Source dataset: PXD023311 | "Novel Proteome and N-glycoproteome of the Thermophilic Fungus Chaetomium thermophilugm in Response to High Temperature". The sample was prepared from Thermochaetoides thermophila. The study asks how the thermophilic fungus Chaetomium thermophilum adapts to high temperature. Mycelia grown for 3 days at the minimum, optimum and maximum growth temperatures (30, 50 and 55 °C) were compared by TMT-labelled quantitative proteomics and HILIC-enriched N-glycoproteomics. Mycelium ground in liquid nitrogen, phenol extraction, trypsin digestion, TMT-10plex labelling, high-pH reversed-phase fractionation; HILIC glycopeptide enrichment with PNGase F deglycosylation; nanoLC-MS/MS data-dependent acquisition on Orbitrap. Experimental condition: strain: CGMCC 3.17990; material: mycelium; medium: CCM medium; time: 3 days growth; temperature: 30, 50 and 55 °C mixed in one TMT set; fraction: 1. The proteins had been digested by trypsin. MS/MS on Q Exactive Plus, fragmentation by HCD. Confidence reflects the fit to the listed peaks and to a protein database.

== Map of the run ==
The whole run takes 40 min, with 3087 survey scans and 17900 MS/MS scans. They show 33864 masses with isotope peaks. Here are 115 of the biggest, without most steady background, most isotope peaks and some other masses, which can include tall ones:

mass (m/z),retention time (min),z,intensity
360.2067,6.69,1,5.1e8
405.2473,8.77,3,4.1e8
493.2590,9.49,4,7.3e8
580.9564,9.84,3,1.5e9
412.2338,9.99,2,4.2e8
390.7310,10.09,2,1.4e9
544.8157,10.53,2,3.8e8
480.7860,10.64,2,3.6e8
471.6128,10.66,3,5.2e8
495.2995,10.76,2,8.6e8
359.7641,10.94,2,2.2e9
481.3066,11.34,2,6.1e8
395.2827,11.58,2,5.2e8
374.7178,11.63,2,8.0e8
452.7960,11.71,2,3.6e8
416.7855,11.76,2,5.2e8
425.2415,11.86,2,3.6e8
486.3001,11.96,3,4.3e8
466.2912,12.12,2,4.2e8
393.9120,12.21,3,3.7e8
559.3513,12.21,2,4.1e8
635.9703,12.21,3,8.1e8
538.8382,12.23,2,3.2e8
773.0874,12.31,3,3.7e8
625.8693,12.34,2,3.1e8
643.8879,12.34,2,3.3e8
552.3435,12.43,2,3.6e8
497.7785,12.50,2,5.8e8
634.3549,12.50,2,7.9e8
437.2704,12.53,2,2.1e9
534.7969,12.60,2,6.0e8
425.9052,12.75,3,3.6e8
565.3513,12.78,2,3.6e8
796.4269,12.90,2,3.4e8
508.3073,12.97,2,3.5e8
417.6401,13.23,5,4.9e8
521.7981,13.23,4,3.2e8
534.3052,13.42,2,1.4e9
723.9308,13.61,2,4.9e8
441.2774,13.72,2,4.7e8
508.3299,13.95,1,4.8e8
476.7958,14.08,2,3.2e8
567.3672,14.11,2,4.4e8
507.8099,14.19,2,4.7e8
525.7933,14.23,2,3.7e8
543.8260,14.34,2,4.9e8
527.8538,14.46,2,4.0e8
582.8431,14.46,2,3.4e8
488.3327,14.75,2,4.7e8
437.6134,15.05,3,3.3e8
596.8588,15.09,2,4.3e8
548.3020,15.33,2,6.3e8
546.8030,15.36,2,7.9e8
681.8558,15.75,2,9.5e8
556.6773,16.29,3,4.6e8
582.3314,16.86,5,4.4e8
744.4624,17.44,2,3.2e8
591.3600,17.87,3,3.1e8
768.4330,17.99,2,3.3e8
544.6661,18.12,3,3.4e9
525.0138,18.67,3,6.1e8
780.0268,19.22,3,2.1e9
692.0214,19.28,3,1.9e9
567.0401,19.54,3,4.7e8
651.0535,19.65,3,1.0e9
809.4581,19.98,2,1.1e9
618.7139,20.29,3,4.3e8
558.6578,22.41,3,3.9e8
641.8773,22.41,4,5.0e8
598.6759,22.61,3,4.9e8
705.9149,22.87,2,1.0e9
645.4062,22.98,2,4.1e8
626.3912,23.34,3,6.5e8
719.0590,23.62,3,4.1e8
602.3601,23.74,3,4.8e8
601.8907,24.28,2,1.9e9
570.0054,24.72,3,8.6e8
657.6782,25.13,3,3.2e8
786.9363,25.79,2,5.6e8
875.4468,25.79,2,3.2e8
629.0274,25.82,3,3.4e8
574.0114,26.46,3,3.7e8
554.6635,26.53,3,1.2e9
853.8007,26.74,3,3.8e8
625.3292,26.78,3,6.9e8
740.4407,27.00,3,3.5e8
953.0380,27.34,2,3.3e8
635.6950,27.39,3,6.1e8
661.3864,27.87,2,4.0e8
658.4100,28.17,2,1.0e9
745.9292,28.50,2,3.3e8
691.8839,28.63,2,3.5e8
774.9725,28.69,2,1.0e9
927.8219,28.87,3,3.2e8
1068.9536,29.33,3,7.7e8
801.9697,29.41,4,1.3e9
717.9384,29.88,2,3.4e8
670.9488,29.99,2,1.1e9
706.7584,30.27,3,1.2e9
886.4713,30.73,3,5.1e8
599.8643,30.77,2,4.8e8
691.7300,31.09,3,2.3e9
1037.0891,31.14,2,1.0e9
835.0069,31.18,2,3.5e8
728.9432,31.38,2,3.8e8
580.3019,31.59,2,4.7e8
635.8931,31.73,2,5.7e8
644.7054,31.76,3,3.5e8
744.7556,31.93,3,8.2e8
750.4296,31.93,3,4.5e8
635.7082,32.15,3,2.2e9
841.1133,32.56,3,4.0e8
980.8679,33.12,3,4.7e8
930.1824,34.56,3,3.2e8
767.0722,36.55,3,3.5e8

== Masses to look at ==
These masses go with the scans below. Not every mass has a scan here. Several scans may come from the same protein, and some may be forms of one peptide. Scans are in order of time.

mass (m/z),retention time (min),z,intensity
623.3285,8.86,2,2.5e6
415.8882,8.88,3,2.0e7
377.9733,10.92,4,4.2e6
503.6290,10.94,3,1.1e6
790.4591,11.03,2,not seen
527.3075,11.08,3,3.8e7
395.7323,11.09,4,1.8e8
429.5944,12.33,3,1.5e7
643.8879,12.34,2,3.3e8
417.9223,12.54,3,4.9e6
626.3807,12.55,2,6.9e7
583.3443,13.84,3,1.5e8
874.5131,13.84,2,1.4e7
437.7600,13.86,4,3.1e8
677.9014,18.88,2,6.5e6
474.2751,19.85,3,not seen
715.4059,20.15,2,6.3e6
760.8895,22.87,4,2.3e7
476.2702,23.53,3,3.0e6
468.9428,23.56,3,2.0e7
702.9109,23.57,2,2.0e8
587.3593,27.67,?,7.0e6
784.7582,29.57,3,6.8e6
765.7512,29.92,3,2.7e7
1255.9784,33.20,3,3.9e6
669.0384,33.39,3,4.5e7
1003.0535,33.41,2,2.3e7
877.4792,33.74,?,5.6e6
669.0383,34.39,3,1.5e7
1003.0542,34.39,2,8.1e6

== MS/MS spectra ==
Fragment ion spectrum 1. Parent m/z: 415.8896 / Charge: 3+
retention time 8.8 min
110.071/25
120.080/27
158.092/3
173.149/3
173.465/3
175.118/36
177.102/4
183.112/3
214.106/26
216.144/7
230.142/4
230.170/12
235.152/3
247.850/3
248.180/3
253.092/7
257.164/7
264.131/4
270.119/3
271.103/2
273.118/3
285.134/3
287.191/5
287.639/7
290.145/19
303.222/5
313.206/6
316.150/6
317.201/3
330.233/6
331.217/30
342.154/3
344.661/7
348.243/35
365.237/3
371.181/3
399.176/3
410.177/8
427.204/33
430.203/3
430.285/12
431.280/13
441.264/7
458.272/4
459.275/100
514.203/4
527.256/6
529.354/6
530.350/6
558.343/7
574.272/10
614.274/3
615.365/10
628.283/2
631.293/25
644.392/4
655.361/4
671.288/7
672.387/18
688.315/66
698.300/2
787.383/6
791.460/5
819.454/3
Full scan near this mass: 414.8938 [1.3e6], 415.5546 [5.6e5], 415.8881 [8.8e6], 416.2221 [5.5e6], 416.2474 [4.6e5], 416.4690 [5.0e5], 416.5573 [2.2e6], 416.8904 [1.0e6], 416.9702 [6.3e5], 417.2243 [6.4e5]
Ranking:
  [TMT6plex]-TQVGGFHDR - confident, 99%
What each peak is: {"459.275": "b2", "688.315": "y6", "175.118": "y1", "427.204": "y3", "331.217": "b1", "120.080": "imm. F", "214.106": "y3^2", "110.071": "imm. H", "631.293": "y5", "290.145": "y2", "672.387": "b5", "431.280": "a2", "230.170": "tag ion", "574.272": "y4", "615.365": "b4", "410.177": "y3-NH3", "344.661": "y6^2", "441.264": "b2-H2O", "253.092": "int(HD)", "671.288": "y6-NH3", "558.343": "b3", "287.639": "y4^2", "530.350": "a3", "787.383": "y7", "316.150": "y5^2", "791.460": "a6", "303.222": "a1", "644.392": "a5", "655.361": "b5-NH3", "285.134": "int(FH)", "399.176": "int(GGFH)", "158.092": "y1-NH3", "273.118": "y2-NH3", "819.454": "b6", "342.154": "int(GFH)"}

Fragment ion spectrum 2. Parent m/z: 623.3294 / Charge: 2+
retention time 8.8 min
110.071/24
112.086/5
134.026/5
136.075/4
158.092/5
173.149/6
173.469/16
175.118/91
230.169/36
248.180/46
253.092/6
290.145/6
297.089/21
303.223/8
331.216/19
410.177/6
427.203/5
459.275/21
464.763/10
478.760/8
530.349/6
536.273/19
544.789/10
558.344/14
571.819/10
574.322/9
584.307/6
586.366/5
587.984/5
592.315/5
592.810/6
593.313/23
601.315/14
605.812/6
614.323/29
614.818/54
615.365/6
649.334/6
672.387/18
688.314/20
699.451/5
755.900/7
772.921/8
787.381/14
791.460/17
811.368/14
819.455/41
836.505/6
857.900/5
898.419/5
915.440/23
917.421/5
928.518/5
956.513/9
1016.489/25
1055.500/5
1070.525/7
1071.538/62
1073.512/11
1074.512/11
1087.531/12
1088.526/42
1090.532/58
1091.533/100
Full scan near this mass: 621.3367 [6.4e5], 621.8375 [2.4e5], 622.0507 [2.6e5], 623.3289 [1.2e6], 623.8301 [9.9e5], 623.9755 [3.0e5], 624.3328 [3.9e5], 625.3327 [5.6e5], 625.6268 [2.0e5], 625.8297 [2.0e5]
Same neutral mass as scan 1, in a different charge state and at about the same time. Shared peaks include that scan's b4, b5, b6, y1, y2, y3, y6 and y7.
Ranking:
  [TMT6plex]-TQVGGFHDR - confident, 99%
What each peak is: {"175.118": "y1", "1071.538": "b8", "614.818": "parent-NH3^2", "819.455": "b6", "230.169": "tag ion", "614.323": "parent-H2O^2", "110.071": "imm. H", "915.440": "y8", "459.275": "b2", "688.314": "y6", "536.273": "b8^2", "331.216": "b1", "672.387": "b5", "791.460": "a6", "787.381": "y7", "558.344": "b3", "956.513": "b7", "478.760": "b7^2", "303.223": "a1", "530.349": "a3", "410.177": "y3-NH3", "615.365": "b4", "253.092": "int(HD)", "290.145": "y2", "158.092": "y1-NH3", "898.419": "y8-NH3", "928.518": "a7", "112.086": "imm. R-NH3", "427.203": "y3"}

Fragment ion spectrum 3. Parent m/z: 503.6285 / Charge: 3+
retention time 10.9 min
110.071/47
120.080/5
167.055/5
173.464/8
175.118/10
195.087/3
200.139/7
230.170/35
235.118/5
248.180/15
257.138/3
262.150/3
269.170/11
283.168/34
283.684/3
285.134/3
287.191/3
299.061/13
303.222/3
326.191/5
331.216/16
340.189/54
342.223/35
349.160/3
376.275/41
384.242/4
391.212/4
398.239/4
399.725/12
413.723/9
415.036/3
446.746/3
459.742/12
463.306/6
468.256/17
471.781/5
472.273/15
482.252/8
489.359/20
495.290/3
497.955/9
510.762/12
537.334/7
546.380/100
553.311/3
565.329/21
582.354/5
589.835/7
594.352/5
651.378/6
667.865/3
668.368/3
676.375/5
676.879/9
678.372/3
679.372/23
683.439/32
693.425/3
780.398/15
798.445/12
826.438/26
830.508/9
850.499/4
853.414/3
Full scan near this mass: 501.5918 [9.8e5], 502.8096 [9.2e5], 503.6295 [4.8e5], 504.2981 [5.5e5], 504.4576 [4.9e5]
Ranking:
  [TMT6plex]-TPHNFHGIK[TMT6plex] - confident, 99%
What each peak is: {"546.380": "y3", "340.189": "b4^2", "110.071": "imm. H", "376.275": "y1", "342.223": "y4^2", "230.170": "tag ion", "283.168": "b3^2", "683.439": "y4", "826.438": "b5", "679.372": "b4", "565.329": "b3", "489.359": "y2", "331.216": "b1", "798.445": "a5", "510.762": "b7^2", "497.955": "parent-NH3^3", "413.723": "b5^2", "830.508": "y5", "482.252": "b6^2", "589.835": "y8^2", "537.334": "a3", "651.378": "a4", "235.118": "int(PH)", "120.080": "imm. F", "195.087": "int(HG)", "257.138": "int(FH-CO)", "349.160": "int(PHN)", "303.222": "a1", "285.134": "int(FH)"}

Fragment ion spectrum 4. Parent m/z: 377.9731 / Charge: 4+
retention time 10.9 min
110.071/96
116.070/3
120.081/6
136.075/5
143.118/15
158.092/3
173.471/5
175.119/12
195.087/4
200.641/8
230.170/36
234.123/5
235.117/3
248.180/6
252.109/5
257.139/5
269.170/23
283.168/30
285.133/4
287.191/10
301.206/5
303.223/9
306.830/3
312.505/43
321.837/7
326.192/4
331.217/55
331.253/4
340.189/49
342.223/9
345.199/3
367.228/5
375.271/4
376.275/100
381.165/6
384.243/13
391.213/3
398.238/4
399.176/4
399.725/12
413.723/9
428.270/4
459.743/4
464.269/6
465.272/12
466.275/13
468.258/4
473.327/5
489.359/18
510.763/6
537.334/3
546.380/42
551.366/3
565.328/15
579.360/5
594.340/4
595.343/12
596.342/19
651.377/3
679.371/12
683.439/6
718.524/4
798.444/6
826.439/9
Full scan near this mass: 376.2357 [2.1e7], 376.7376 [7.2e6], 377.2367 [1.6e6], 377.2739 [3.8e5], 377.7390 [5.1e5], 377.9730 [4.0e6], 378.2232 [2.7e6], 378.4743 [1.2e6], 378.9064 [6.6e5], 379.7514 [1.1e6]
The same neutral mass as scan 3, at another charge and at about the same time. The peaks in common include that scan's b5, b5^2, b7^2, y1, y2, y3, y4 and y4^2.
Ranking:
  [TMT6plex]-TPHNFHGIK[TMT6plex] - confident, 99%
What each peak is: {"376.275": "y1", "110.071": "imm. H", "331.217": "b1", "340.189": "b4^2", "546.380": "y3", "230.170": "tag ion", "283.168": "b3^2", "489.359": "y2", "565.328": "b3", "679.371": "b4", "303.223": "a1", "413.723": "b5^2", "826.439": "b5", "342.223": "y4^2", "321.837": "b6^3", "464.269": "y6-NH3^2", "683.439": "y4", "798.444": "a5", "120.081": "imm. F", "510.763": "b7^2", "257.139": "int(FH-CO)", "252.109": "int(HN)", "399.176": "int(HNF)", "195.087": "int(HG)", "428.270": "b2", "285.133": "int(FH)", "537.334": "a3", "235.117": "int(PH)", "651.377": "a4"}

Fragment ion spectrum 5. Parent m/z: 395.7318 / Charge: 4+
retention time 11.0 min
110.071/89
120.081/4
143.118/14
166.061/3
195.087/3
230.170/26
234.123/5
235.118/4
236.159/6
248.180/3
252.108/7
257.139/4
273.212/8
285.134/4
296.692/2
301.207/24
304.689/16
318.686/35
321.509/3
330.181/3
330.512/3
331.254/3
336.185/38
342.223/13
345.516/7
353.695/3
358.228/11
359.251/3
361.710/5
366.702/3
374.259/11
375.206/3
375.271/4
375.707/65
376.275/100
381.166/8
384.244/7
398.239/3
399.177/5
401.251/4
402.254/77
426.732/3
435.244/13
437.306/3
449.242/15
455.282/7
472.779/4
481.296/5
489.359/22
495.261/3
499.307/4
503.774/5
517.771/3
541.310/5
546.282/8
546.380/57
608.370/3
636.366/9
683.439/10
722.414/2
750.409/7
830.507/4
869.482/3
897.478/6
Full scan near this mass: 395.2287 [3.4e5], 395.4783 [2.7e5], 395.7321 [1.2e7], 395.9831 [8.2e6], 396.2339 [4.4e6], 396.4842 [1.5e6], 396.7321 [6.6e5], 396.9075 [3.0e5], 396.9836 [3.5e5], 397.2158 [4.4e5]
Compared with scan 3, the neutral mass is about 71.03 Da heavier. Recurring here: scan 3's y1, y2, y3, y4, y4^2 and y5. Shifted by that mass, divided by the ion's charge: that scan's b1 to 402.254 (b2 here), b3 to 636.366 (b4 here), b3^2 to 318.686 (b4^2 here), b4 to 750.409 (b5 here), b4^2 to 375.707 (b5^2 here).
Ranking:
  [TMT6plex]-ATPHNFHGIK[TMT6plex] - confident, 99%
What each peak is: {"376.275": "y1", "110.071": "imm. H", "402.254": "b2", "375.707": "b5^2", "546.380": "y3", "318.686": "b4^2", "230.170": "tag ion", "301.207": "b1", "489.359": "y2", "449.242": "b6^2", "342.223": "y4^2", "374.259": "a2", "683.439": "y4", "636.366": "b4", "546.282": "b8^2", "273.212": "a1", "252.108": "int(HN)", "384.244": "b2-H2O", "345.516": "b7^3", "750.409": "b5", "897.478": "b6", "399.177": "int(HNF)", "541.310": "y7^2", "481.296": "b3-H2O", "235.118": "int(PH)", "120.081": "imm. F", "285.134": "int(FH)", "499.307": "b3", "830.507": "y5", "472.779": "y6^2", "257.139": "int(FH-CO)", "366.702": "b5-H2O^2", "195.087": "int(HG)", "517.771": "b7^2", "869.482": "a6", "608.370": "a4", "359.251": "y1-NH3", "722.414": "a5"}

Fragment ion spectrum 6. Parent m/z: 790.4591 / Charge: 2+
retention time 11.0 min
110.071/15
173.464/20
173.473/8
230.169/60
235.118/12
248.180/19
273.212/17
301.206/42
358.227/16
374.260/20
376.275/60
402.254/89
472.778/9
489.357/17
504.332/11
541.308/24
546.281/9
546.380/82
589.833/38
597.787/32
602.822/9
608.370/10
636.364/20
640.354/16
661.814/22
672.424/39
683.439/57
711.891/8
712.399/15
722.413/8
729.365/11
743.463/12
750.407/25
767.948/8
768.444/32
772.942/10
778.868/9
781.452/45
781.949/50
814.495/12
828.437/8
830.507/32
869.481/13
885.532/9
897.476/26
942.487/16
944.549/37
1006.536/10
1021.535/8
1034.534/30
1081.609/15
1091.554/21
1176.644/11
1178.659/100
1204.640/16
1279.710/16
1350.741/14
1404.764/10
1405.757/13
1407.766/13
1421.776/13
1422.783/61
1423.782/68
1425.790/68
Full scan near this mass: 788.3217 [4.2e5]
The same neutral mass as scan 5, at another charge and at about the same time. Shared peaks include scan 5's b8^2, y1, y2, y3, y4, y5, y6^2 and y7^2.
Ranking:
  [TMT6plex]-ATPHNFHGIK[TMT6plex] - confident, 99%
What each peak is: {"1178.659": "y8", "402.254": "b2", "546.380": "y3", "376.275": "y1", "230.169": "tag ion", "683.439": "y4", "781.949": "parent-NH3^2", "781.452": "parent-H2O^2", "301.206": "b1", "589.833": "y8^2", "944.549": "y6", "830.507": "y5", "1034.534": "b7", "897.476": "b6", "750.407": "b5", "541.308": "y7^2", "1091.554": "b8", "636.364": "b4", "374.260": "a2", "489.357": "y2", "273.212": "a1", "1279.710": "y9", "1204.640": "b9", "640.354": "y9^2", "1081.609": "y7", "110.071": "imm. H", "869.481": "a6", "235.118": "int(PH)", "1176.644": "a9", "608.370": "a4", "1006.536": "a7", "546.281": "b8^2", "602.822": "b9^2", "472.778": "y6^2", "722.413": "a5"}

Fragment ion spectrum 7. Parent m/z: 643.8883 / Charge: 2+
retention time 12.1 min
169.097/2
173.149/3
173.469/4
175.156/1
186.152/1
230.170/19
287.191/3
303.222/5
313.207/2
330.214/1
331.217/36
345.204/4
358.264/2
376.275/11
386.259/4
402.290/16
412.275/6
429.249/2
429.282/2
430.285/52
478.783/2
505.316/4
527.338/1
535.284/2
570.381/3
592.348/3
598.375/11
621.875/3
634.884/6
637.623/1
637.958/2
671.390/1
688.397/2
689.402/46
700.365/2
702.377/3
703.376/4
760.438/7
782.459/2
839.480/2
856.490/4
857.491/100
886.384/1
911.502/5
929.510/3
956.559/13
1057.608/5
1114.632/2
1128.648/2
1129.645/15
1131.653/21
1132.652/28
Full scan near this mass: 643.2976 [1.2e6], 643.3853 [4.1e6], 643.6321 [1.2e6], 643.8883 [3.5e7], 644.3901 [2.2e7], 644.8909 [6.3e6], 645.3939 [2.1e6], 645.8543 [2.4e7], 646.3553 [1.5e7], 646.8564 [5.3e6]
Ranking:
  [TMT6plex]-TVPAPSEK[TMT6plex] - confident, 99%
What each peak is: {"857.491": "y6", "430.285": "b2", "689.402": "y4", "331.217": "b1", "230.170": "tag ion", "402.290": "a2", "956.559": "y7", "598.375": "b4", "376.275": "y1", "760.438": "y5", "412.275": "b2-H2O", "634.884": "parent-H2O^2", "303.222": "a1", "911.502": "b7", "505.316": "y2", "345.204": "y4^2", "570.381": "a4", "592.348": "y3", "169.097": "int(PA)", "429.249": "y6^2", "839.480": "y6-H2O", "478.783": "y7^2", "358.264": "y1-H2O", "782.459": "b6", "527.338": "b3", "671.390": "y4-H2O"}

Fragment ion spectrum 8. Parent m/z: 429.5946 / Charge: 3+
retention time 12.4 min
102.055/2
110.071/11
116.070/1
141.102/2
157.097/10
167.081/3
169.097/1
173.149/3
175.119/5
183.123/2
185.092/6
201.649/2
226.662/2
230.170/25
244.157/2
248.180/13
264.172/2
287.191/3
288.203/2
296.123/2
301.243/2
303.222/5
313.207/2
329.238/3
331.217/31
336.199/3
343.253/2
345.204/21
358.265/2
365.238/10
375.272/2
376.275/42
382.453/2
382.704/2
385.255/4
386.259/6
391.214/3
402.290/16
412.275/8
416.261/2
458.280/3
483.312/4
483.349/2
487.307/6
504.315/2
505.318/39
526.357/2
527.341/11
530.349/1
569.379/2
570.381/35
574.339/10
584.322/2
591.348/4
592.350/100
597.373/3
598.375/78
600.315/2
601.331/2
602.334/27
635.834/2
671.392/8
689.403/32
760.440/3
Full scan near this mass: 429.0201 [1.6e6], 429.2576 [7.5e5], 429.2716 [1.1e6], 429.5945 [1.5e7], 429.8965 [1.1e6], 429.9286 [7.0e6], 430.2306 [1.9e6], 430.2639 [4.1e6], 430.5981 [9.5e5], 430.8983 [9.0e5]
Same neutral mass as scan 7, in a different charge state and at about the same time. Recurring here: scan 7's b3, b4, y1, y2, y3, y4, y4^2 and y5.
Ranking:
  [TMT6plex]-TVPAPSEK[TMT6plex] - confident, 99%
What each peak is: {"592.350": "y3", "598.375": "b4", "376.275": "y1", "505.318": "y2", "570.381": "a4", "689.403": "y4", "331.217": "b1", "230.170": "tag ion", "345.204": "y4^2", "402.290": "a2", "527.341": "b3", "574.339": "y3-H2O", "157.097": "int(PS-CO)", "412.275": "b2-H2O", "671.392": "y4-H2O", "185.092": "int(PS)", "487.307": "y2-H2O", "303.222": "a1", "167.081": "int(PS-H2O)", "760.440": "y5", "336.199": "y4-H2O^2", "102.055": "imm. E", "141.102": "int(PA-CO)", "244.157": "y2-H2O^2", "358.265": "y1-H2O", "169.097": "int(PA)"}

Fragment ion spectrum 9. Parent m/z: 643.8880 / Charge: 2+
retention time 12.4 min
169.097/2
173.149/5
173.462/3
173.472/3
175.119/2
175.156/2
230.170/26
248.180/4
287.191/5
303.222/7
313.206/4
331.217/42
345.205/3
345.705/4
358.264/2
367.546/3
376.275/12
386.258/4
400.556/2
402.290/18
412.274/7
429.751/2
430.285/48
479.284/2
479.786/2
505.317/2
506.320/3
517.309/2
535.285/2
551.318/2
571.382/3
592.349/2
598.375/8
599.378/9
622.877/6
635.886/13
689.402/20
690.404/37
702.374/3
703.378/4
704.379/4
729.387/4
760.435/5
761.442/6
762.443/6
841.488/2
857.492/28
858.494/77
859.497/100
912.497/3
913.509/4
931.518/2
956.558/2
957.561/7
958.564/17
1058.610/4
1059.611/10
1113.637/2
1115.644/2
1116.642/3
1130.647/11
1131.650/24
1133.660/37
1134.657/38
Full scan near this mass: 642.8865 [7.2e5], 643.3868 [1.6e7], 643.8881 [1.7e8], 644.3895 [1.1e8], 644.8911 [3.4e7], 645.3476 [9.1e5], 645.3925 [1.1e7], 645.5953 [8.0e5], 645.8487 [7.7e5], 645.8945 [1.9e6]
The same neutral mass as scan 8, in a different charge state and at about the same time. Shared peaks include that scan's b1, b4, y1, y2, y3, y4, y4^2 and y5.
Ranking:
  [TMT6plex]-TVPAPSEK[TMT6plex] - confident, 99%
What each peak is: {"430.285": "b2", "331.217": "b1", "857.492": "y6", "230.170": "tag ion", "689.402": "y4", "402.290": "a2", "376.275": "y1", "598.375": "b4", "412.274": "b2-H2O", "303.222": "a1", "760.435": "y5", "345.205": "y4^2", "358.264": "y1-H2O", "592.349": "y3", "956.558": "y7", "505.317": "y2"}

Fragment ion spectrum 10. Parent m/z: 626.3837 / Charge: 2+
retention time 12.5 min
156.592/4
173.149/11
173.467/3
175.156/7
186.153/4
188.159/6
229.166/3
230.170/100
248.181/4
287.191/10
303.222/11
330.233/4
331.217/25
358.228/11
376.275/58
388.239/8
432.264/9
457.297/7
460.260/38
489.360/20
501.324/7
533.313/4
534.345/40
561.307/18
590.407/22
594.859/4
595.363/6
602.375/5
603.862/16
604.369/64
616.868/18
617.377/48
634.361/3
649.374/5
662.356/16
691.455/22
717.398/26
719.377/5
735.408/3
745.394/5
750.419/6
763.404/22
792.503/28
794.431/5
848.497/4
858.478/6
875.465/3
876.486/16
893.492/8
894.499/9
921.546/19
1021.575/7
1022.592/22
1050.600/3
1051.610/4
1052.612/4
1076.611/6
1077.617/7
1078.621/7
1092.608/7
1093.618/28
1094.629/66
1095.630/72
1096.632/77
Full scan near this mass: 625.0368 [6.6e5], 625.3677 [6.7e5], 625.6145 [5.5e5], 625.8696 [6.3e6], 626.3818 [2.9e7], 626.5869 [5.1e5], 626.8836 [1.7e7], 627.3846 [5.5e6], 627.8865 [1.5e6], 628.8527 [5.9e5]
Ranking:
  [TMT6plex]-TETTTLK[TMT6plex] - probable, 90%
What each peak is: {"230.170": "tag ion", "376.275": "y1", "617.377": "parent-H2O^2", "460.260": "b2", "792.503": "y5", "331.217": "b1", "590.407": "y3", "763.404": "b5", "691.455": "y4", "489.360": "y2", "921.546": "y6", "561.307": "b3", "662.356": "b4", "876.486": "b6", "303.222": "a1", "432.264": "a2", "388.239": "y5-NH3^2", "858.478": "b6-H2O", "745.394": "b5-H2O", "533.313": "a3", "848.497": "a6", "735.408": "a5", "634.361": "a4"}
Probable co-eluting peptide: [TMT6plex]-GTLTDGTK[TMT6plex] (2+), giving b3 501.324, y3 534.345, b4 602.375, y4 649.374, b5 717.398, y5 750.419, b7 875.465

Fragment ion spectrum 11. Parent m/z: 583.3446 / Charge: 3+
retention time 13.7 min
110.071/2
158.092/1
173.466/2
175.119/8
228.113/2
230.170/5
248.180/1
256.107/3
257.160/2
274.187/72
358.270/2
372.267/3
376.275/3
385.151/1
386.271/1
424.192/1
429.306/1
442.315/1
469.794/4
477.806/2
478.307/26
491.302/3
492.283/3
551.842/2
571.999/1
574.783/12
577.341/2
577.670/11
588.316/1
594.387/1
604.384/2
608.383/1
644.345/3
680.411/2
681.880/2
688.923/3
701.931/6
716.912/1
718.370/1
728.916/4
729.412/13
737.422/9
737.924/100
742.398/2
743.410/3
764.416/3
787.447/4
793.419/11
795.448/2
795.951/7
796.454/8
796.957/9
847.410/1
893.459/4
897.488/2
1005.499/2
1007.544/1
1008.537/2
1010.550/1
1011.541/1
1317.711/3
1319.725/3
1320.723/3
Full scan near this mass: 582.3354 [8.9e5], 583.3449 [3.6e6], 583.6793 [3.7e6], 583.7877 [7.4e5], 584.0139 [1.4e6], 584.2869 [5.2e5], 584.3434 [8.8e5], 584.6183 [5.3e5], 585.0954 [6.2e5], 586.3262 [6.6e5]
Ranking:
  [TMT6plex]-RK[TMT6plex]PDFIGSDVR - confident, 99%
What each peak is: {"737.924": "b9^2", "274.187": "y2", "478.307": "b4^2", "729.412": "b9-NH3^2", "577.670": "parent-NH3^3", "793.419": "y7", "175.119": "y1", "230.170": "tag ion", "469.794": "b4-NH3^2", "728.916": "b9-H2O^2", "372.267": "b2^2", "577.341": "parent-H2O^3", "257.160": "y2-NH3", "551.842": "b5^2", "1005.499": "y9", "680.411": "b8^2", "681.880": "y10^2", "386.271": "b1", "608.383": "b6^2", "158.092": "y1-NH3"}

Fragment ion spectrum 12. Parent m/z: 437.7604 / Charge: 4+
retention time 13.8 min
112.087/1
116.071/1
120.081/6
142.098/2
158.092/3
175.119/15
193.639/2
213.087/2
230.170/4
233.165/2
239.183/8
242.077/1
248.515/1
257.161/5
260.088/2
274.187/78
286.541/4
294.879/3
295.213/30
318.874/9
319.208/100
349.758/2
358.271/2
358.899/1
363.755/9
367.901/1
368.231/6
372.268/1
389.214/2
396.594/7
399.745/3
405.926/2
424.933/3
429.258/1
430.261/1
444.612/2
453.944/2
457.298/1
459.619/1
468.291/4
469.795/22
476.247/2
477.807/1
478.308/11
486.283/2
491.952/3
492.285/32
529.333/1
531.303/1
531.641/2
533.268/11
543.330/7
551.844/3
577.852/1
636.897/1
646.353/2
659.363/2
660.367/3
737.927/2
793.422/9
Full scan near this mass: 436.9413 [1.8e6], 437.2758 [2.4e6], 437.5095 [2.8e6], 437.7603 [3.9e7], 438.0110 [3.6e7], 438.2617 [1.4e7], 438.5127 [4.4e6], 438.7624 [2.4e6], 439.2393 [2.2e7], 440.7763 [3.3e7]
The same neutral mass as scan 11, at another charge and at about the same time. Shared peaks include scan 11's b2^2, b4^2, b5^2, b9^2, y1, y2 and y7.
Ranking:
  [TMT6plex]-RK[TMT6plex]PDFIGSDVR - confident, 99%
What each peak is: {"319.208": "b4^3", "274.187": "y2", "492.285": "b9^3", "469.795": "b4-NH3^2", "175.119": "y1", "478.308": "b4^2", "533.268": "y5", "363.755": "b2-NH3^2", "793.422": "y7", "543.330": "b5-NH3^2", "368.231": "b5^3", "120.081": "imm. F", "257.161": "y2-NH3", "230.170": "tag ion", "158.092": "y1-NH3", "424.933": "b7^3", "551.844": "b5^2", "453.944": "b8^3", "646.353": "y6", "213.087": "int(PD)", "405.926": "b6^3", "389.214": "y3", "193.639": "b1^2", "737.927": "b9^2", "476.247": "y4", "260.088": "int(GSD)", "248.515": "b2^3", "242.077": "int(GSD-H2O)", "372.268": "b2^2", "636.897": "b7^2", "112.087": "imm. R-NH3"}

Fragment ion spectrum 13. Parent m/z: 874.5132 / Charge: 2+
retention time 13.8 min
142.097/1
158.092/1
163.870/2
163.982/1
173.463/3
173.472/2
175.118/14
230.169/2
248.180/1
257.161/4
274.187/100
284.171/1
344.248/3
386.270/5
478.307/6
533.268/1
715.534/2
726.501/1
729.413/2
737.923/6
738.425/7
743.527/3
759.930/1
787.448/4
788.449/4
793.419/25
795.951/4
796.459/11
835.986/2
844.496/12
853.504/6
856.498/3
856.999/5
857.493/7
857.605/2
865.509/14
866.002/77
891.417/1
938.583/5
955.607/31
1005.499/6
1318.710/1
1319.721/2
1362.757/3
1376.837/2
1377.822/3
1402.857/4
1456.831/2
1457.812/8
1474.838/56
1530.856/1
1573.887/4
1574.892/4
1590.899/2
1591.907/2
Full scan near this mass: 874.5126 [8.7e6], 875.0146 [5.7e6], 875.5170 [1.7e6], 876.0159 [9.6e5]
The same neutral mass as scan 11, at another charge and at about the same time. Shared peaks include scan 11's b1, b9^2, y1, y2, y7 and y9.
Ranking:
  [TMT6plex]-RK[TMT6plex]PDFIGSDVR - confident, 99%
What each peak is: {"274.187": "y2", "866.002": "parent-NH3^2", "1474.838": "b9", "955.607": "b4", "793.419": "y7", "865.509": "parent-H2O^2", "175.118": "y1", "1457.812": "b9-NH3", "738.425": "b9^2 13C", "737.923": "b9^2", "1005.499": "y9", "386.270": "b1", "938.583": "b4-NH3", "257.161": "y2-NH3", "1362.757": "y10", "743.527": "b2", "230.169": "tag ion", "729.413": "b9-NH3^2", "1456.831": "b9-H2O", "715.534": "a2", "158.092": "y1-NH3", "726.501": "b2-NH3", "891.417": "y8-NH3", "533.268": "y5"}

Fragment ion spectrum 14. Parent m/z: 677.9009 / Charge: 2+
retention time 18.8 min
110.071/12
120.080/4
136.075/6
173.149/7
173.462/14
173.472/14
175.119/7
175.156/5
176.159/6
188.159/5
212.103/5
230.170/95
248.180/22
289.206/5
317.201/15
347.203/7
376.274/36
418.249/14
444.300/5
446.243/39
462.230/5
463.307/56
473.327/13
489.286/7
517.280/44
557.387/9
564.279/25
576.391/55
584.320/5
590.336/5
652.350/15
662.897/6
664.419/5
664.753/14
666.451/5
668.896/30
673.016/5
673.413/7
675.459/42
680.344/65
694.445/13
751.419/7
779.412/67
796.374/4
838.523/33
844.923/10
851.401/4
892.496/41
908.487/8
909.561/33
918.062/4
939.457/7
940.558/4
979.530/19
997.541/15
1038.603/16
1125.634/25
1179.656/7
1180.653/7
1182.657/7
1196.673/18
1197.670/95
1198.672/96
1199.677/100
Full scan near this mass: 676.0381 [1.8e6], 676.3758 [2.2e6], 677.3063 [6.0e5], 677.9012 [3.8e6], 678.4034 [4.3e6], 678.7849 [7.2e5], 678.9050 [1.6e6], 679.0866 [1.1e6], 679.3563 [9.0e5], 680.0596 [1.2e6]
Ranking:
  [TMT6plex]-SEAYVLSK[TMT6plex] - confident, 99%
What each peak is: {"230.170": "tag ion", "779.412": "b5", "680.344": "b4", "463.307": "y2", "576.391": "y3", "517.280": "b3", "675.459": "y4", "892.496": "b6", "446.243": "b2", "376.274": "y1", "838.523": "y5", "909.561": "y6", "668.896": "parent-H2O^2", "979.530": "b7", "1038.603": "y7", "317.201": "b1", "652.350": "a4", "418.249": "a2", "489.286": "a3", "751.419": "a5", "136.075": "imm. Y", "289.206": "a1"}

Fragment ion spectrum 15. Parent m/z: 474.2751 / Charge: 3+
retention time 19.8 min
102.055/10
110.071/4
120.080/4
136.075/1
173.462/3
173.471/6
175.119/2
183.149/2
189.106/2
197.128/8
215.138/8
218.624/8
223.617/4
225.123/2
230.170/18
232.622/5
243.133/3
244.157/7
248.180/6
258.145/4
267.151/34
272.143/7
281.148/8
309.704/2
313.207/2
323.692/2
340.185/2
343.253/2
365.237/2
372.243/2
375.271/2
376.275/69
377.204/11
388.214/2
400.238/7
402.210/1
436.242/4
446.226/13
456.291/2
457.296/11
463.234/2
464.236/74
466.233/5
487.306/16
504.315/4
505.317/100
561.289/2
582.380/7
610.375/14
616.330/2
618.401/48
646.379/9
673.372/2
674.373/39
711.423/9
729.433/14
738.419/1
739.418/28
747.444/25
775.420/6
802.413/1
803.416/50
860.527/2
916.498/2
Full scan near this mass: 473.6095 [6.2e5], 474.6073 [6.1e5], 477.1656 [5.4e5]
Ranking:
  [TMT6plex]-M[Oxidation]SPLEIEK[TMT6plex] - confident, 99%
What each peak is: {"505.317": "y2", "464.236": "b2", "376.275": "y1", "803.416": "b5", "618.401": "y3", "674.373": "b4", "739.418": "b5-CH4SO", "747.444": "y4", "230.170": "tag ion", "487.306": "y2-H2O", "729.433": "y4-H2O", "610.375": "b4-CH4SO", "446.226": "b2-H2O", "377.204": "b1", "102.055": "imm. E", "646.379": "a4", "215.138": "int(LE-CO)", "244.157": "y2-H2O^2", "400.238": "b2-CH4SO", "775.420": "a5", "436.242": "a2", "243.133": "int(LE)", "340.185": "int(PLE)", "860.527": "y5", "561.289": "b3", "309.704": "y3^2", "916.498": "b6", "225.123": "int(LE-H2O)"}

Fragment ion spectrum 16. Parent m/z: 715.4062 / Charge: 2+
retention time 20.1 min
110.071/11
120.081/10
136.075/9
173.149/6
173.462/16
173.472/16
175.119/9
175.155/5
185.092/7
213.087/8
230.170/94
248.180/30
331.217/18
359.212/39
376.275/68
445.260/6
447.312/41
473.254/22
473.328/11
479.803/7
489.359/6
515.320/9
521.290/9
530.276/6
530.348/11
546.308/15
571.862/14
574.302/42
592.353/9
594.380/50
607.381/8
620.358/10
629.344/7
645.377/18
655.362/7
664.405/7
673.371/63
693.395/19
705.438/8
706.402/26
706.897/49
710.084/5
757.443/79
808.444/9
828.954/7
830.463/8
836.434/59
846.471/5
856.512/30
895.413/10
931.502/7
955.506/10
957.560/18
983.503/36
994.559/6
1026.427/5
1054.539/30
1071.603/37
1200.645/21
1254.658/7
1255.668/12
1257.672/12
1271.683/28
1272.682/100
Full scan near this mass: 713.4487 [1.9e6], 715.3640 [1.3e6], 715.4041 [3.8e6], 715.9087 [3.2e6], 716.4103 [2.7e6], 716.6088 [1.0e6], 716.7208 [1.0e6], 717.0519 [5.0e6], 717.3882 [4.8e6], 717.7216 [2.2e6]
Ranking:
  [TMT6plex]-ENTVYFAK[TMT6plex] - confident, 99%
What each peak is: {"230.170": "tag ion", "757.443": "y4", "376.275": "y1", "673.371": "b4", "836.434": "b5", "594.380": "y3", "706.897": "parent-NH3^2", "574.302": "b3", "447.312": "y2", "359.212": "b1", "1071.603": "y7", "983.503": "b6", "856.512": "y5", "1054.539": "b7", "706.402": "parent-H2O^2", "473.254": "b2", "957.560": "y6", "645.377": "a4", "331.217": "a1", "546.308": "a3", "955.506": "a6", "120.081": "imm. F", "808.444": "a5", "136.075": "imm. Y", "655.362": "b4-H2O", "445.260": "a2"}

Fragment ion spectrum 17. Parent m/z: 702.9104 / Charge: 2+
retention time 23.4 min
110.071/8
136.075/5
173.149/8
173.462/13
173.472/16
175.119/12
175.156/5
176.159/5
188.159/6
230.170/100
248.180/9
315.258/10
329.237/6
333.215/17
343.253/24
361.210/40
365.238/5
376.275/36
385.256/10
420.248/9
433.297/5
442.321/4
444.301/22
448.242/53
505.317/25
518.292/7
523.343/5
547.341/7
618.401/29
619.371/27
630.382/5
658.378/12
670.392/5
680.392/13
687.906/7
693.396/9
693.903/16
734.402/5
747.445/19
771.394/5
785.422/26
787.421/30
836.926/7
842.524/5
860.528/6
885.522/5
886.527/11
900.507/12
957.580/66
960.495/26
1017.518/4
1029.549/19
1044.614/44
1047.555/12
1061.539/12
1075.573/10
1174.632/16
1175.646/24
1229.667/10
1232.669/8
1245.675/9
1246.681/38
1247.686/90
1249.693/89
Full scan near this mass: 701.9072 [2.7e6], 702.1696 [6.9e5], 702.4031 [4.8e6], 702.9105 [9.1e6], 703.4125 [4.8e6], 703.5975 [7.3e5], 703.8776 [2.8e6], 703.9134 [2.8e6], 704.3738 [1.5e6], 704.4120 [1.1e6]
Against scan 15, the neutral mass is about 16.00 Da lighter. The peaks in common include scan 15's y1, y2, y3, y4 and y5. Moved by the same mass: that scan's b1 to 361.210, b2 to 448.242, b4 to 658.378, b5 to 787.421, b6 to 900.507.
Ranking:
  [TMT6plex]-MSPLEIEK[TMT6plex] - confident, 99%
What each peak is: {"230.170": "tag ion", "957.580": "y6", "448.242": "b2", "1044.614": "y7", "361.210": "b1", "376.275": "y1", "787.421": "b5", "618.401": "y3", "505.317": "y2", "747.445": "y4", "1029.549": "b7", "333.215": "a1", "693.903": "parent-H2O^2", "900.507": "b6", "658.378": "b4", "420.248": "a2", "860.528": "y5", "630.382": "a4", "842.524": "y5-H2O"}

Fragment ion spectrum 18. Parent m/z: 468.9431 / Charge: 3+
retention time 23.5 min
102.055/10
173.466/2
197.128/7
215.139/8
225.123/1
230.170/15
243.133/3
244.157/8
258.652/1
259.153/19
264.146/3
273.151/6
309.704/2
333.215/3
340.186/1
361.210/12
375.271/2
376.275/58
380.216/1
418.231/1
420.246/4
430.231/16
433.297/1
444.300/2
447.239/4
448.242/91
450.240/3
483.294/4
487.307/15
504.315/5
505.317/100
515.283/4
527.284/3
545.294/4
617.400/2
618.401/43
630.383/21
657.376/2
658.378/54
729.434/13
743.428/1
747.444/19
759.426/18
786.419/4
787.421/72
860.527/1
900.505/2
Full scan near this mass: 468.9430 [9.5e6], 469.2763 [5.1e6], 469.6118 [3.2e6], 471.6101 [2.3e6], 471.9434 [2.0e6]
The same neutral mass as scan 17, in a different charge state and at about the same time. The peaks in common include that scan's b4, b5, b6, y1, y2, y3, y4 and y5.
Ranking:
  [TMT6plex]-MSPLEIEK[TMT6plex] - confident, 99%
What each peak is: {"505.317": "y2", "448.242": "b2", "787.421": "b5", "376.275": "y1", "658.378": "b4", "618.401": "y3", "630.383": "a4", "747.444": "y4", "759.426": "a5", "430.231": "b2-H2O", "230.170": "tag ion", "487.307": "y2-H2O", "729.434": "y4-H2O", "361.210": "b1", "102.055": "imm. E", "215.139": "int(LE-CO)", "244.157": "y2-H2O^2", "420.246": "a2", "545.294": "b3", "333.215": "a1", "243.133": "int(LE)", "527.284": "b3-H2O", "309.704": "y3^2", "900.505": "b6", "225.123": "int(LE-H2O)", "860.527": "y5", "340.186": "int(PLE)"}

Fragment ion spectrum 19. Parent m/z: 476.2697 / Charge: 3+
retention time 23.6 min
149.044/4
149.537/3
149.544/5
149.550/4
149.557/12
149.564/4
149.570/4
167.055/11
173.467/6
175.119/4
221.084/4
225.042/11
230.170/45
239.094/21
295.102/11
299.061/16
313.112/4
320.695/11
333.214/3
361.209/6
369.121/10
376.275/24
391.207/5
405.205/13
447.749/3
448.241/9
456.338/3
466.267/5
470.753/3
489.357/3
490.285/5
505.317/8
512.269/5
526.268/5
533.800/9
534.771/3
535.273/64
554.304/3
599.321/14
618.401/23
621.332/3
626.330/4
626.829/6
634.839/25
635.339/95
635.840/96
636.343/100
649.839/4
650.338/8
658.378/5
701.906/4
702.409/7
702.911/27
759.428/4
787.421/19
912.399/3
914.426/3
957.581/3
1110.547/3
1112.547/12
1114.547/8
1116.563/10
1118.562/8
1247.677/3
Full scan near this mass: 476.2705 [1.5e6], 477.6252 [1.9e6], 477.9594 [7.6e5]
Ranking:
  [TMT6plex]-MSPLEIEK[TMT6plex] with a sodium ion in place of a proton (+21.982 Da) (unlocalised) - possible, 40%
  something else - possible, 60%
What each peak is: {"230.170": "tag ion", "376.275": "y1", "618.401": "y3", "533.800": "y7^2", "448.241": "b2", "505.317": "y2", "361.209": "b1", "658.378": "b4", "490.285": "y6^2", "333.214": "a1"}

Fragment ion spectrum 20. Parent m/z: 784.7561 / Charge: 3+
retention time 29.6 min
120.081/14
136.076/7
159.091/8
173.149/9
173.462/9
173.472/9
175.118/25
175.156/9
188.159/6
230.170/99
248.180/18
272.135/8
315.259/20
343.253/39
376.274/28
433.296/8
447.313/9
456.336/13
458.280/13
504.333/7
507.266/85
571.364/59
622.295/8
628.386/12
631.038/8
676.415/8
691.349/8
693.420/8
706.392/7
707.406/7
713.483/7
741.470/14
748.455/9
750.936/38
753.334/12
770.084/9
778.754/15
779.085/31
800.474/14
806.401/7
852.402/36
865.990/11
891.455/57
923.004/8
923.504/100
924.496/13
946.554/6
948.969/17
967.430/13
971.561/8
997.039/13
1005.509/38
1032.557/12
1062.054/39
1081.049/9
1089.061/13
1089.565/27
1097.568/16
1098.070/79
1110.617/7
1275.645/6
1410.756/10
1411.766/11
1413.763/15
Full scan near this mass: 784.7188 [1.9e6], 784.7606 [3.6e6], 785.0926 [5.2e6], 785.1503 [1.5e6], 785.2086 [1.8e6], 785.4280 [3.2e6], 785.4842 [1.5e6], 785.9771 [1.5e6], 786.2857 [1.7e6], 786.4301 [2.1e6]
Ranking:
  [TMT6plex]-IIDGITE[Carbamidomethyl]K[TMT6plex]DVMDFANR - possible, 60%
  [TMT6plex]-IIDGITEK[TMT6plex]D[Carbamidomethyl]VMDFANR - unlikely, 10%
  something else - unlikely, 30%
These differ only in where the modification sits.
What each peak is, assuming the first: {"923.504": "b12^2", "230.170": "tag ion", "507.266": "y4", "571.364": "b3", "891.455": "y13^2", "343.253": "b1", "750.936": "b9^2", "1005.509": "y15^2", "852.402": "y7", "779.085": "parent-NH3^3", "175.118": "y1", "315.259": "a1", "948.969": "y14^2", "778.754": "parent-H2O^3", "741.470": "b5", "800.474": "b10^2", "120.081": "imm. F", "456.336": "b2", "967.430": "y8", "997.039": "b13^2", "753.334": "y6", "628.386": "b4", "1032.557": "b14^2", "865.990": "b11^2", "272.135": "y2-NH3", "622.295": "y5", "693.420": "b8^2", "806.401": "y11^2"}

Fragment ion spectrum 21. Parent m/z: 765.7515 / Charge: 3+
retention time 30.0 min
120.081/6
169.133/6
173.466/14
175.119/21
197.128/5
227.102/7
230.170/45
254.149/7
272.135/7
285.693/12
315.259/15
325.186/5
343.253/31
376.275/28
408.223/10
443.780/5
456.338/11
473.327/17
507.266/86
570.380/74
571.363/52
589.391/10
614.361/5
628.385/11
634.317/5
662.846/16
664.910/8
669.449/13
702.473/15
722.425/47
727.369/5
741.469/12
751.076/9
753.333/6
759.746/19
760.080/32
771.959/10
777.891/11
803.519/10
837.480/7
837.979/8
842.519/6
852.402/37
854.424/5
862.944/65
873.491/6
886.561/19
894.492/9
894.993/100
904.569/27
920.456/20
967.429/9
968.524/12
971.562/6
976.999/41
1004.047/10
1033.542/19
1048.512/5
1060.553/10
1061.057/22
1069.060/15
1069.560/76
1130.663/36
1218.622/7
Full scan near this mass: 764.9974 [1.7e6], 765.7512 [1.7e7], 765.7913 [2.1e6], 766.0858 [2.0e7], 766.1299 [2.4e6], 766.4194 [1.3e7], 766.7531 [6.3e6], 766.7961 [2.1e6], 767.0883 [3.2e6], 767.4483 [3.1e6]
Ranking:
  [TMT6plex]-IIDGITEK[TMT6plex]DVMDFANR - confident, 99%
What each peak is: {"894.993": "b12^2", "507.266": "y4", "862.944": "y13^2", "571.363": "b3", "722.425": "b9^2", "230.170": "tag ion", "976.999": "y15^2", "852.402": "y7", "760.080": "parent-NH3^3", "343.253": "b1", "1061.057": "b15^2", "175.119": "y1", "920.456": "y14^2", "759.746": "parent-H2O^3", "662.846": "y9^2", "315.259": "a1", "741.469": "b5", "968.524": "b13^2", "456.338": "b2", "777.891": "y11^2", "628.385": "b4", "1004.047": "b14^2", "771.959": "b10^2", "967.429": "y8", "837.979": "b11^2 13C", "664.910": "b8^2", "837.480": "b11^2", "272.135": "y2-NH3", "971.562": "b7", "842.519": "b6", "753.333": "y6", "120.081": "imm. F", "727.369": "y10^2", "854.424": "y13-NH3^2"}
Probable co-eluting peptide: [TMT6plex]-FVIITTPEPVGATAVPPK[TMT6plex] (3+), giving y1 376.275, y2 473.327, y3 570.380, b3 589.391, y4 669.449, b4 702.473, b5 803.519, b6 904.569, b8 1130.663

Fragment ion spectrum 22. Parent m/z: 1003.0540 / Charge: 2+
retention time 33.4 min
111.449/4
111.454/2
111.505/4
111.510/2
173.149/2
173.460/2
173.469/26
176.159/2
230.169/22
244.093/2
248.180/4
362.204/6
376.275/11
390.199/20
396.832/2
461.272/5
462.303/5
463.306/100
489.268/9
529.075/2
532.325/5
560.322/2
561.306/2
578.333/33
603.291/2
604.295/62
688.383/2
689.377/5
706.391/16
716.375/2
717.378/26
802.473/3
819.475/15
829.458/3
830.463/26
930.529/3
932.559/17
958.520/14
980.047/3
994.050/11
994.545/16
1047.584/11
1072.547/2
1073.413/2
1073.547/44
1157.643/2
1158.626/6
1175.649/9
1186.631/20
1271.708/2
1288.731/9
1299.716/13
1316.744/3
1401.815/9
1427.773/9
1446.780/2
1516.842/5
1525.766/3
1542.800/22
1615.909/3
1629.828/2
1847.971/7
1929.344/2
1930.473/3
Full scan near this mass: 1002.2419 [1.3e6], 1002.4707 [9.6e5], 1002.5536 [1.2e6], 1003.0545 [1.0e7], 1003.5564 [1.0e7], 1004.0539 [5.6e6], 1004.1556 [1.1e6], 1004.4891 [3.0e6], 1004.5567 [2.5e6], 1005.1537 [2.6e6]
Ranking:
  [TMT6plex]-C[Carbamidomethyl]VDILQDILQN[Deamidated]SK[TMT6plex] - confident, 99%
What each peak is: {"463.306": "y2", "604.295": "b3", "1073.547": "b7", "578.333": "y3", "717.378": "b4", "830.463": "b5", "230.169": "tag ion", "1542.800": "b11", "1186.631": "b8", "390.199": "b1", "932.559": "y6", "994.545": "parent-NH3^2", "706.391": "y4", "819.475": "y5", "958.520": "b6", "1299.716": "b9", "994.050": "parent-H2O^2", "376.275": "y1", "1047.584": "y7", "1288.731": "y9", "489.268": "b2", "1401.815": "y10", "1427.773": "b10", "1175.649": "y8", "1158.626": "y8-NH3", "362.204": "a1", "461.272": "a2", "1516.842": "y11", "930.529": "a6", "1525.766": "b11-NH3", "802.473": "a5", "1615.909": "y12", "244.093": "int(QD)", "1629.828": "b12", "560.322": "y3-H2O", "561.306": "y3-NH3", "1271.708": "y9-NH3", "688.383": "y4-H2O", "1157.643": "y8-H2O"}

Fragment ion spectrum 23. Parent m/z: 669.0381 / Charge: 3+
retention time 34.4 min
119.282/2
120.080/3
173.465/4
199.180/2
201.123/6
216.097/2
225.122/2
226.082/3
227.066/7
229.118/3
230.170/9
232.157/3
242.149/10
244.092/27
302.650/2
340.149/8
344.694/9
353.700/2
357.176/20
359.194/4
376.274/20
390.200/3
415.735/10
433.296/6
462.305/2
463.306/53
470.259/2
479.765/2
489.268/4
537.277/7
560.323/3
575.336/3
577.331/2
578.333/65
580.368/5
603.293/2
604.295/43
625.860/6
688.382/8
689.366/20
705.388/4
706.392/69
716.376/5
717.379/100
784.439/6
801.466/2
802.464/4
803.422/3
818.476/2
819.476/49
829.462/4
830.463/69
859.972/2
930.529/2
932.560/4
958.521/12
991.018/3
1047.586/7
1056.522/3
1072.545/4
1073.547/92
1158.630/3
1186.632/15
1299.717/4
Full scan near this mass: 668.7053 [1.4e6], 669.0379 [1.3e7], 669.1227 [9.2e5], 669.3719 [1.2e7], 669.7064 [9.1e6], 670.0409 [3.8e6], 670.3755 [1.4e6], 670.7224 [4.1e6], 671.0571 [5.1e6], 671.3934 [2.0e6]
Same neutral mass as scan 22, in a different charge state. Recurring here: scan 22's b9, y1, y2, y3, y4, y5, y6 and y7.
Ranking:
  [TMT6plex]-C[Carbamidomethyl]VDILQDILQN[Deamidated]SK[TMT6plex] - confident, 99%
What each peak is: {"717.379": "b4", "1073.547": "b7", "830.463": "b5", "706.392": "y4", "578.333": "y3", "463.306": "y2", "819.476": "y5", "604.295": "b3", "244.092": "int(QD)", "689.366": "y4-NH3", "357.176": "int(LQD)", "376.274": "y1", "1186.632": "b8", "958.521": "b6", "242.149": "int(LQ)", "344.694": "y4-H2O^2", "230.170": "tag ion", "688.382": "y4-H2O", "1047.586": "y7", "201.123": "int(DI-CO)", "932.560": "y6", "1299.717": "b9", "489.268": "b2", "802.464": "a5", "1056.522": "b7-NH3", "560.323": "y3-H2O", "390.200": "b1", "229.118": "int(DI)", "1158.630": "a8", "232.157": "y2^2", "801.466": "y5-H2O", "470.259": "int(DILQ)", "353.700": "y4^2", "216.097": "int(QD-CO)", "930.529": "a6"}

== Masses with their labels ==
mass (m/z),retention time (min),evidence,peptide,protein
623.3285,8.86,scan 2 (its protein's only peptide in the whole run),[TMT6plex]-TQVGGFHDR,K Homology domain-containing protein (G0S5Z9) (rests on one peptide)
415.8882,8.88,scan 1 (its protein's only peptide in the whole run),[TMT6plex]-TQVGGFHDR,K Homology domain-containing protein (G0S5Z9) (rests on one peptide)
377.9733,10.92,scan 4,[TMT6plex]-TPHNFHGIK[TMT6plex],mitochondrial processing peptidase (G0SBW8)
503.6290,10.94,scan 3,[TMT6plex]-TPHNFHGIK[TMT6plex],mitochondrial processing peptidase (G0SBW8)
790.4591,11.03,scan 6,[TMT6plex]-ATPHNFHGIK[TMT6plex],mitochondrial processing peptidase (G0SBW8)
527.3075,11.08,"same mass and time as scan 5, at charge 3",[TMT6plex]-ATPHNFHGIK[TMT6plex],mitochondrial processing peptidase (G0SBW8)
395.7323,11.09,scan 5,[TMT6plex]-ATPHNFHGIK[TMT6plex],mitochondrial processing peptidase (G0SBW8)
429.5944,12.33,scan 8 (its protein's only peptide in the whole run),[TMT6plex]-TVPAPSEK[TMT6plex],60S ribosomal protein L6 (G0S0D6) (rests on one peptide)
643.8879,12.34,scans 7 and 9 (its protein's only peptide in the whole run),[TMT6plex]-TVPAPSEK[TMT6plex],60S ribosomal protein L6 (G0S0D6) (rests on one peptide)
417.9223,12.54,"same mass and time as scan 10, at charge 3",[TMT6plex]-TETTTLK[TMT6plex],mitochondrial processing peptidase (G0SBW8)
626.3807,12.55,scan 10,[TMT6plex]-TETTTLK[TMT6plex],mitochondrial processing peptidase (G0SBW8)
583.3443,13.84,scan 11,[TMT6plex]-RK[TMT6plex]PDFIGSDVR,mitochondrial processing peptidase (G0SBW8)
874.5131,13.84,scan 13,[TMT6plex]-RK[TMT6plex]PDFIGSDVR,mitochondrial processing peptidase (G0SBW8)
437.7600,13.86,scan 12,[TMT6plex]-RK[TMT6plex]PDFIGSDVR,mitochondrial processing peptidase (G0SBW8)
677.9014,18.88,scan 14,[TMT6plex]-SEAYVLSK[TMT6plex],mitochondrial processing peptidase (G0SBW8)
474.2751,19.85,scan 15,[TMT6plex]-M[Oxidation]SPLEIEK[TMT6plex],mitochondrial processing peptidase (G0SBW8)
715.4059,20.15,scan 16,[TMT6plex]-ENTVYFAK[TMT6plex],mitochondrial processing peptidase (G0SBW8)
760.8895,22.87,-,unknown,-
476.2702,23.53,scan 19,"[TMT6plex]-MSPLEIEK[TMT6plex], carrying a sodium ion in place of a proton (+21.982 Da) at an undetermined site (only a guess)","mitochondrial processing peptidase (G0SBW8), if the peptide is right"
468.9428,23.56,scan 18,[TMT6plex]-MSPLEIEK[TMT6plex],mitochondrial processing peptidase (G0SBW8)
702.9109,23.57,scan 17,[TMT6plex]-MSPLEIEK[TMT6plex],mitochondrial processing peptidase (G0SBW8)
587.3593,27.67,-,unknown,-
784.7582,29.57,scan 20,[TMT6plex]-IIDGITE[Carbamidomethyl]K[TMT6plex]DVMDFANR (uncertain),"mitochondrial processing peptidase (G0SBW8), if the peptide is right"
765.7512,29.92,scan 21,[TMT6plex]-IIDGITEK[TMT6plex]DVMDFANR,mitochondrial processing peptidase (G0SBW8)
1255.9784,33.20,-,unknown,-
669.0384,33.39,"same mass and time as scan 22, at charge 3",[TMT6plex]-C[Carbamidomethyl]VDILQDILQN[Deamidated]SK[TMT6plex],mitochondrial processing peptidase (G0SBW8)
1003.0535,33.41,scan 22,[TMT6plex]-C[Carbamidomethyl]VDILQDILQN[Deamidated]SK[TMT6plex],mitochondrial processing peptidase (G0SBW8)
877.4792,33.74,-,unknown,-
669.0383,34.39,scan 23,[TMT6plex]-C[Carbamidomethyl]VDILQDILQN[Deamidated]SK[TMT6plex],mitochondrial processing peptidase (G0SBW8)
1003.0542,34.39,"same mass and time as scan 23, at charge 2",[TMT6plex]-C[Carbamidomethyl]VDILQDILQN[Deamidated]SK[TMT6plex],mitochondrial processing peptidase (G0SBW8)

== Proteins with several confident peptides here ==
- Scans 3, 4, 5, 6, 10, 11, 12, 13, 14, 15, 16, 17, 18, 21, 22 and 23: 9 peptides of mitochondrial processing peptidase (CTHT_0055060, G0SBW8, Chaetomium thermophilum). These scans cover residues 31-47, 158-165, 174-186, 291-309 and 458-481 of its 513 residues. Scans 19 and 20 may belong here too.